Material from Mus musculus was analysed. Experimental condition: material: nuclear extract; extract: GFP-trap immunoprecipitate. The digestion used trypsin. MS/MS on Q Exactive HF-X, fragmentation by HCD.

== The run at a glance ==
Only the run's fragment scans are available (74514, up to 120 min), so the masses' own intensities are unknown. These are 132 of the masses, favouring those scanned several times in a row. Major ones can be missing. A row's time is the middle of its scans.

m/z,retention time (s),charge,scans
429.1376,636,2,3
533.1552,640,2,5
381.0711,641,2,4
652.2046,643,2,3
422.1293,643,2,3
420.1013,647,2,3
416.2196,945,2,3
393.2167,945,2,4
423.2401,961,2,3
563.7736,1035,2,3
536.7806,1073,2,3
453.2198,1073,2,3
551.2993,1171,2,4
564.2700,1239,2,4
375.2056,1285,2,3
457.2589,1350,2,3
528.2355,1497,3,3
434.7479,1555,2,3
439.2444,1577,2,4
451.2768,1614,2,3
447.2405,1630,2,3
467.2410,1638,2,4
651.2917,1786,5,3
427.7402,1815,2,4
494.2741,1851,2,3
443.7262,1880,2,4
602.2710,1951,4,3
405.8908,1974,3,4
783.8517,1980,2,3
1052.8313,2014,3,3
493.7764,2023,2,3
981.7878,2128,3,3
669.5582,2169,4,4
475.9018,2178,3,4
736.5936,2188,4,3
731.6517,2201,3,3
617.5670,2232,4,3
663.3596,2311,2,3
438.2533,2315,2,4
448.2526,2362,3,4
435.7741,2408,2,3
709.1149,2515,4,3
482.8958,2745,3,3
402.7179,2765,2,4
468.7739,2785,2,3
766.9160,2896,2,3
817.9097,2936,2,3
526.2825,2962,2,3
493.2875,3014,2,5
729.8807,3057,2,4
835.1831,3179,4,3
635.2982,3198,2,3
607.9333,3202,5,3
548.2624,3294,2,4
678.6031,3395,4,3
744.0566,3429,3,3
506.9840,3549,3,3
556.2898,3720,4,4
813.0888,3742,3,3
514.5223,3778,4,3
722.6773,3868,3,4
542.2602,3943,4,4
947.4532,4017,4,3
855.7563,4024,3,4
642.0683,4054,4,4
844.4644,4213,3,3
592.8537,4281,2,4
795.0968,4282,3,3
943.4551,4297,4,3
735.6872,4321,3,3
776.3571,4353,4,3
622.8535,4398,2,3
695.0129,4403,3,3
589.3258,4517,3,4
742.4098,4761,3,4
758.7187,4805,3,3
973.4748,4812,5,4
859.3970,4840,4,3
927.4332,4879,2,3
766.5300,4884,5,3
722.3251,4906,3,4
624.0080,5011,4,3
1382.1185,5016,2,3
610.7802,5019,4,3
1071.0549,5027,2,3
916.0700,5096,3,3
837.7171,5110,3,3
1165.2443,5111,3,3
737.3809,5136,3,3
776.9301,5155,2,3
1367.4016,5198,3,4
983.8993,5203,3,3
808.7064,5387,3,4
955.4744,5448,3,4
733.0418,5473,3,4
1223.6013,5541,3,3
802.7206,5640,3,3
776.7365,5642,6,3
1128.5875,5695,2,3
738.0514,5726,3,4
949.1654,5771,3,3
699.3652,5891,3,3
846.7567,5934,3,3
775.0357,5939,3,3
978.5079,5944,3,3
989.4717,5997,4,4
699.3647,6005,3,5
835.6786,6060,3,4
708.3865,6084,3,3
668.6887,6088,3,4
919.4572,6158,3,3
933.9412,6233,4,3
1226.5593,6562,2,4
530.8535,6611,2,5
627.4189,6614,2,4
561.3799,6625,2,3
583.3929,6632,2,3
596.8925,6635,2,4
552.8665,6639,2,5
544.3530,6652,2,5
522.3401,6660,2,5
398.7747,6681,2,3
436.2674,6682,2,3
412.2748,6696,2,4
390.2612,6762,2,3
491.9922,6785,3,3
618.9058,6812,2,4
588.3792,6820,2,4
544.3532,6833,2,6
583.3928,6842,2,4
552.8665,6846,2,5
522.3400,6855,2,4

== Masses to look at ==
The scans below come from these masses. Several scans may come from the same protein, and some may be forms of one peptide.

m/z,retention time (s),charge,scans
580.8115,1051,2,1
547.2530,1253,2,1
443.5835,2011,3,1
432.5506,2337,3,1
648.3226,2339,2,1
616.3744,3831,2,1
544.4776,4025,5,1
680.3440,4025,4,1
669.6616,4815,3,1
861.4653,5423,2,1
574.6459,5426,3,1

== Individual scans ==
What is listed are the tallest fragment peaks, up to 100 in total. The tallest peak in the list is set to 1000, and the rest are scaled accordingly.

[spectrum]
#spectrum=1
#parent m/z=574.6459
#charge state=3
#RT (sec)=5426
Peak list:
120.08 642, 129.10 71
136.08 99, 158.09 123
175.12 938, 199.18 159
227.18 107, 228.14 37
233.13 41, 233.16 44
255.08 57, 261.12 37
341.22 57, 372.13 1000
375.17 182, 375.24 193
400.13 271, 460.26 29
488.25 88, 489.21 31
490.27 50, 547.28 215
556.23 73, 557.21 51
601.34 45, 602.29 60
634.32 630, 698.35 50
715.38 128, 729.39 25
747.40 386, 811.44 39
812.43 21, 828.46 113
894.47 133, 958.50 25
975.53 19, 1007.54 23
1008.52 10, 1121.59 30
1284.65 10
Shortlist:
1. ILNPYNLFLSGDSLR	high, 99%
Source protein: Lysine-specific demethylase 5B (Kdm5b, Q80Y84)
Ion assignments:
175.12: y1
120.08: imm(F)
634.32: y6
747.40: y7
547.28: y5
375.24: y3
375.17: internal NPY
199.18: a2
894.47: y8
715.38: b6
158.09: y1-NH3
828.46: b7
227.18: b2
136.08: imm(Y)
488.25: internal LNPY
341.22: b3
490.27: y4
698.35: b6-NH3
601.34: b5
233.13: internal PY-CO
811.44: b7-NH3
228.14: internal LN
261.12: internal PY
489.21: internal NPYN
1121.59: y10
729.39: y7-H2O
958.50: b8-NH3
1007.54: y9
975.53: b8
1284.65: y11

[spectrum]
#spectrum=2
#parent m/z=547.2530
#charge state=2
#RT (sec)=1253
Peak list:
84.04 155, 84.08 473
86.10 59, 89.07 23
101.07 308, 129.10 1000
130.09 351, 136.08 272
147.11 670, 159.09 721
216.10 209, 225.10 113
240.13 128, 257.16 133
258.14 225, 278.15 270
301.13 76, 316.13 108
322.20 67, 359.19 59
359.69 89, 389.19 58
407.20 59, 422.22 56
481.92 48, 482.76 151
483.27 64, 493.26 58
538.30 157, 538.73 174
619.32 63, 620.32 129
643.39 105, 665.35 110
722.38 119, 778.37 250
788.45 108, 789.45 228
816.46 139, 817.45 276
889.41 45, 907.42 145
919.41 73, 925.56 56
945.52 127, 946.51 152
Shortlist:
1. WENEKEMK	high, 99%
Source protein: Lysine-specific demethylase 5B (Kdm5b, Q80Y84)
Ion assignments:
129.10: y1-H2O
159.09: imm(W)
147.11: y1
84.08: imm(K-NH3)
130.09: y1-NH3
278.15: y2
778.37: y6
84.04: imm(E-H2O)
907.42: y7
316.13: b2
407.20: y3
389.19: y3-H2O
889.41: y7-H2O

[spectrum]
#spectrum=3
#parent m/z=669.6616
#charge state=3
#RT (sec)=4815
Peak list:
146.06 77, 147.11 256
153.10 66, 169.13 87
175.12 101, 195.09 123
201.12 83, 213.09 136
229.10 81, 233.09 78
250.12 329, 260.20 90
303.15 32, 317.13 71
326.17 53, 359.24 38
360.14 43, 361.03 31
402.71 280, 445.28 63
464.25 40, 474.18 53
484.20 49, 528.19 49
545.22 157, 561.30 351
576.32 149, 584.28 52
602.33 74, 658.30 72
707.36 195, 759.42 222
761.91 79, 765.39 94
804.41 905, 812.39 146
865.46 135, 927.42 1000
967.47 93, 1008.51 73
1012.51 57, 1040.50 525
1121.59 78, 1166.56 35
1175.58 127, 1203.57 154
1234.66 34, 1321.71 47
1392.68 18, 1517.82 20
Shortlist:
1. YRYTLDDLYPMMNALK	high, 99%
Source protein: Lysine-specific demethylase 5B (Kdm5b, Q80Y84)
Ion assignments:
927.42: b7
804.41: y7
1040.50: b8
402.71: y7^2
147.11: y1
707.36: y6
545.22: internal PMMNA
1203.57: b9
576.32: y5
812.39: b6
1175.58: a9
967.47: y8
260.20: y2
658.30: internal PMMNAL
317.13: internal MNA
445.28: y4
1012.51: a8
474.18: internal PMMN
584.28: b4
360.14: internal PMM
303.15: b2-NH3
Likely interfering peptide: NYPDPVSIIDKYGADALR, 3+, precursor 669.68. Ions: y1 175.12, y3 359.24, y6 602.33, y7 765.39, y9 1008.51, y10 1121.59, y12 1321.71

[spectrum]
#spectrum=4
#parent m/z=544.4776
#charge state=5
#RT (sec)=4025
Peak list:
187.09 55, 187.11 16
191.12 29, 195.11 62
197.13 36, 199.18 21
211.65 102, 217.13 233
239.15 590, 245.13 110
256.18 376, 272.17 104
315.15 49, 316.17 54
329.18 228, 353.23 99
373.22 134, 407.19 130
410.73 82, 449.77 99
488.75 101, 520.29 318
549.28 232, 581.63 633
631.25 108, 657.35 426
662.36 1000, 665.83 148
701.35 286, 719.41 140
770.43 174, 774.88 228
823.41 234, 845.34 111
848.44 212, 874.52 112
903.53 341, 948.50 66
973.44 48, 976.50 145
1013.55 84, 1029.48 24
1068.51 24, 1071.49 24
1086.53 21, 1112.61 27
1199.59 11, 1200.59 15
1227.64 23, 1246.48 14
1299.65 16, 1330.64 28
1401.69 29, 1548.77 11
Shortlist:
1. VRPPPDWQPPFACDVDKLHFTPR	high, 99%
Source protein: Lysine-specific demethylase 5B (Kdm5b, Q80Y84)
Ion assignments:
662.36: b6
581.63: y15^3
239.15: b2-NH3
657.35: y5
256.18: b2
520.29: y4
701.35: y12^2
823.41: y14^2
217.13: b4-NH3^2
549.28: y14^3
329.18: y5^2
774.88: y13^2
848.44: b7
770.43: y6
665.83: y11^2
976.50: b8
373.22: y3
407.19: internal PPPD
245.13: internal PF
631.25: internal PPFACD
272.17: y2
488.75: b8^2
353.23: b3
449.77: y7^2
1013.55: y8
948.50: a8
195.11: internal PP
316.17: internal PFA
315.15: internal WQ
1401.69: y12
1227.64: y10
1086.53: y18^2
1548.77: y13

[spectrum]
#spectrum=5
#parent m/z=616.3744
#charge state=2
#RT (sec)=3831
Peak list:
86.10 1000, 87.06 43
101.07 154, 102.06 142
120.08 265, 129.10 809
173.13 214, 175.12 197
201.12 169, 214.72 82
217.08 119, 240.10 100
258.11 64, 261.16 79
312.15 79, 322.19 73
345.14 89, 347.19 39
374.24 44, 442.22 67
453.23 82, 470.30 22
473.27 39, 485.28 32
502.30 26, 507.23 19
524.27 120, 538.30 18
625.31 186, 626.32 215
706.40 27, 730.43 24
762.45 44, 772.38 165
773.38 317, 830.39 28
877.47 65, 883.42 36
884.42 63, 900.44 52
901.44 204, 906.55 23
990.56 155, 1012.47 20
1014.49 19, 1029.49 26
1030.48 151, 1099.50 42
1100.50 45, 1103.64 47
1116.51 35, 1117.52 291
Shortlist:
1. KILDLFQLNK	high, 99%
Source protein: Lysine-specific demethylase 5B (Kdm5b, Q80Y84)
Ion assignments:
86.10: imm(L/I)
129.10: y1-H2O
120.08: imm(F)
990.56: y8
101.07: imm(Q)
261.16: y2
877.47: y7
1103.64: y9
762.45: y6
374.24: y3
87.06: imm(N)
485.28: y4-NH3
502.30: y4
470.30: b4

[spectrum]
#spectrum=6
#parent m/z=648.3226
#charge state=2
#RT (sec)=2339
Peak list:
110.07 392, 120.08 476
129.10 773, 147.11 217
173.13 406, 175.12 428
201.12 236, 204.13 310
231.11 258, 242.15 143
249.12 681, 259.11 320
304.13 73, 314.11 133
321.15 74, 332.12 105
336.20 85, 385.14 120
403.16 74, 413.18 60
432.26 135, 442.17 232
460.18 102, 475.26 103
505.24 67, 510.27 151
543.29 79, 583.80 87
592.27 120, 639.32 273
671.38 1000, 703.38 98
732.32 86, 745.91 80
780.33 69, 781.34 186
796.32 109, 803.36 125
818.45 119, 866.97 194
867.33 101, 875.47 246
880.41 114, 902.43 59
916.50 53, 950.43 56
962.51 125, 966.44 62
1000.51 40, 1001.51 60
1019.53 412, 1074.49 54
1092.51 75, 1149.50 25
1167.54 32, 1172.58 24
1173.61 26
Shortlist:
1. EFGSGFPVRDGK	high, 99%
Source protein: Lysine-specific demethylase 5B (Kdm5b, Q80Y84)
Ion assignments:
671.38: y6
129.10: y1-H2O
249.12: a2
120.08: imm(F)
1019.53: y10
259.11: b2-H2O
204.13: y2
639.32: precursor-H2O^2
875.47: y8
147.11: y1
510.27: y10^2
962.51: y9
818.45: y7
475.26: y4
460.18: b5-H2O
583.80: y11^2
336.20: y6^2
1092.51: b10
403.16: b4-H2O
1001.51: y10-H2O
1074.49: b10-H2O

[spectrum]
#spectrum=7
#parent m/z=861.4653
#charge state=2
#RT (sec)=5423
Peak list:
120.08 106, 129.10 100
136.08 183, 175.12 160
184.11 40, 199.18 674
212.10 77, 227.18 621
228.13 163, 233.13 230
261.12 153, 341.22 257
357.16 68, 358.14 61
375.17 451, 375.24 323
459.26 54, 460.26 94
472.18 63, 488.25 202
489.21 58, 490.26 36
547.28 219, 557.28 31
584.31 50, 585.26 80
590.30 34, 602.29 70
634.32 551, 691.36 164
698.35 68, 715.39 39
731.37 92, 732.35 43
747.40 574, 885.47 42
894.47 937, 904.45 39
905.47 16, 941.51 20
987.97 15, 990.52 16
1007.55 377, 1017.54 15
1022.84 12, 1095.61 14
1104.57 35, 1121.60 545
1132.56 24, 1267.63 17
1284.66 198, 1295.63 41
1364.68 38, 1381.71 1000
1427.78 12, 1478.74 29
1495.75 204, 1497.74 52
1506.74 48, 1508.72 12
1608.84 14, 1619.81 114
The same neutral mass as scan 1, at another charge and at about the same time. The peaks in common include that scan's y4, y5, y6, y7, y8, y9, y10 and y11.
Shortlist:
1. ILNPYNLFLSGDSLR	high, 99%
Source protein: Lysine-specific demethylase 5B (Kdm5b, Q80Y84)
Ion assignments:
1381.71: y12
894.47: y8
199.18: a2
227.18: b2
747.40: y7
634.32: y6
1121.60: y10
375.17: internal NPY
1007.55: y9
375.24: y3
341.22: b3
233.13: internal PY-CO
547.28: y5
1495.75: y13
488.25: internal LNPY
1284.66: y11
136.08: imm(Y)
691.36: y12^2
228.13: internal LN
175.12: y1
261.12: internal PY
120.08: imm(F)
212.10: internal NP
698.35: b6-NH3
489.21: internal NPYN
584.31: b5-NH3
184.11: internal NP-CO
1364.68: y12-NH3
490.26: y4
1104.57: y10-NH3
1478.74: y13-NH3
1267.63: y11-NH3
990.52: y9-NH3
1608.84: y14

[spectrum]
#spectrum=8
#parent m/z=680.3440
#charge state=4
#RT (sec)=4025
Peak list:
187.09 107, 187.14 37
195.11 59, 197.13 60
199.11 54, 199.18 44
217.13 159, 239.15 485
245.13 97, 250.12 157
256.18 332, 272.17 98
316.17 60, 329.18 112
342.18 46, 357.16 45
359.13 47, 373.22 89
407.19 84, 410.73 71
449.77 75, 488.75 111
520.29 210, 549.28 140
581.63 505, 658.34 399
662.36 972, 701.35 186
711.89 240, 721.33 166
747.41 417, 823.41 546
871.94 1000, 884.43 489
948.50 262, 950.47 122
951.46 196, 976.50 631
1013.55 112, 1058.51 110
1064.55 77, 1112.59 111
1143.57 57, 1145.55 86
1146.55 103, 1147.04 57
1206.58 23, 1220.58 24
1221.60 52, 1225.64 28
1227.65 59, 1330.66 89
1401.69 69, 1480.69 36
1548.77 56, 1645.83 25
Same neutral mass as scan 4, at another charge and at about the same time. The peaks in common include scan 4's y8, y10, y12, y12^2, y13, y14^2, y14^3 and y15^3.
Shortlist:
1. VRPPPDWQPPFACDVDKLHFTPR	high, 99%
Source protein: Lysine-specific demethylase 5B (Kdm5b, Q80Y84)
Ion assignments:
871.94: y15^2
662.36: b6
976.50: b8
823.41: y14^2
581.63: y15^3
239.15: b2-NH3
256.18: b2
948.50: a8
520.29: y4
701.35: y12^2
721.33: internal PPPDWQ
217.13: b4-NH3^2
549.28: y14^3
329.18: y5^2
1013.55: y8
488.75: b8^2
272.17: y2
245.13: internal PF
1330.66: y11
373.22: y3
407.19: internal PPPD
449.77: y7^2
1401.69: y12
316.17: internal PFA
195.11: internal PP
1227.65: y10
1548.77: y13
199.11: internal TP
342.18: internal PPF

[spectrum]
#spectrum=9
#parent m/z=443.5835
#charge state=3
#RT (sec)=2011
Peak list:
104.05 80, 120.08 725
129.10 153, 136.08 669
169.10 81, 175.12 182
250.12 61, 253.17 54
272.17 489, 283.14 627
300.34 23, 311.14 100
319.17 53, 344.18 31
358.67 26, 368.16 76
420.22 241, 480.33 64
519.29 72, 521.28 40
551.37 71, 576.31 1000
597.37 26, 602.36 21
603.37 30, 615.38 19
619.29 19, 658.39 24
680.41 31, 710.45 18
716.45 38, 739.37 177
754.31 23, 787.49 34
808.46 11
Shortlist:
1. IRPIAEQTGICK	fairly high, 90%
Source protein: Lysine-specific demethylase 5B (Kdm5b, Q80Y84)
Ion assignments:
420.22: y4
175.12: b3-H2O^2
129.10: y1-H2O
551.37: b5
480.33: b4
250.12: y2
253.17: b2-NH3
521.28: y5
680.41: b6
808.46: b7
Likely interfering peptide: FYGVTGSR, 2+, precursor 443.72. Ions: b2 311.14, y3 319.17, b3 368.16, y5 519.29, y6 576.31, y7 739.37

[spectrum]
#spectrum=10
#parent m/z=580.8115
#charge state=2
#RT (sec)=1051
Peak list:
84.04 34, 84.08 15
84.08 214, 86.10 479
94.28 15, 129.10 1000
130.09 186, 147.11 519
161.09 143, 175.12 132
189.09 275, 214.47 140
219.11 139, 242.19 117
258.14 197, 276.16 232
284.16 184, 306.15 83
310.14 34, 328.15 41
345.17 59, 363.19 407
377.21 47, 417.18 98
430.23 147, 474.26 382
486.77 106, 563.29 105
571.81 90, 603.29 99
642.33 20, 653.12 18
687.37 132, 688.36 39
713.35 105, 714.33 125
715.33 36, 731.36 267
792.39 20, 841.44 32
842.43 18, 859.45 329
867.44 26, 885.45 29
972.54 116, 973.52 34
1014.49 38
Shortlist:
1. STIKQEPTEK	high, 99%
Source protein: Lysine-specific demethylase 5B (Kdm5b, Q80Y84)
Ion assignments:
129.10: y1-H2O
147.11: y1
86.10: imm(L/I)
474.26: y4
859.45: y7
189.09: b2
731.36: y6
276.16: y2
84.08: imm(K-NH3)
258.14: y2-H2O
130.09: y1-NH3
284.16: b3-H2O
430.23: y7^2
161.09: a2
687.37: b6
714.33: y6-NH3
242.19: internal IK
972.54: y8
486.77: y8^2
713.35: y6-H2O
603.29: y5
377.21: y3
328.15: internal EPT
310.14: internal EPT-H2O
84.04: imm(E-H2O)
841.44: y7-H2O
842.43: y7-NH3

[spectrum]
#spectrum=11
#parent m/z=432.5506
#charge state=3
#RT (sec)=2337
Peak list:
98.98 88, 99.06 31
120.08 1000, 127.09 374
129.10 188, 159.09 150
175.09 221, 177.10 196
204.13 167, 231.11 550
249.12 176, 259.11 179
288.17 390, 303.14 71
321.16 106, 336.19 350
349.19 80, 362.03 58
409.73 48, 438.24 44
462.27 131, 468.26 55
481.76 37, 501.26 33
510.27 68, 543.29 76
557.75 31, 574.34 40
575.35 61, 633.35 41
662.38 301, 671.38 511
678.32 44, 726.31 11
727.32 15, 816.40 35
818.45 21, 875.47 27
The same neutral mass as scan 6, at another charge and at about the same time. The peaks in common include that scan's y2, y6, y6^2, y7, y8 and y10^2.
Shortlist:
1. EFGSGFPVRDGK	high, 99%
Source protein: Lysine-specific demethylase 5B (Kdm5b, Q80Y84)
Ion assignments:
120.08: imm(F)
671.38: y6
336.19: y6^2
129.10: y1-H2O
259.11: b2-H2O
249.12: a2
204.13: y2
510.27: y10^2
468.26: internal PVRD
409.73: y7^2
438.24: y8^2
481.76: y9^2
501.26: y10-H2O^2
875.47: y8
818.45: y7

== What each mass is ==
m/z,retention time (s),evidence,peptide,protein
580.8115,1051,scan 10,STIKQEPTEK,Kdm5b
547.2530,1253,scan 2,WENEKEMK,Kdm5b
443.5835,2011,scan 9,IRPIAEQTGICK,Kdm5b
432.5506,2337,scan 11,EFGSGFPVRDGK,Kdm5b
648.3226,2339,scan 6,EFGSGFPVRDGK,Kdm5b
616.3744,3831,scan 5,KILDLFQLNK,Kdm5b
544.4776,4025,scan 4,VRPPPDWQPPFACDVDKLHFTPR,Kdm5b
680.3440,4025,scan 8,VRPPPDWQPPFACDVDKLHFTPR,Kdm5b
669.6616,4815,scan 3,YRYTLDDLYPMMNALK,Kdm5b
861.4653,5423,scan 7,ILNPYNLFLSGDSLR,Kdm5b
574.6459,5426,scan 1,ILNPYNLFLSGDSLR,Kdm5b

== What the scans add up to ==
- Scans 1, 2, 3, 4, 5, 6, 7, 8, 9, 10 and 11: 8 peptides of Lysine-specific demethylase 5B (Kdm5b, Q80Y84). These scans cover residues 52-86, 126-135, 178-192, 267-284, 433-444 and 734-749 of its 1544 residues.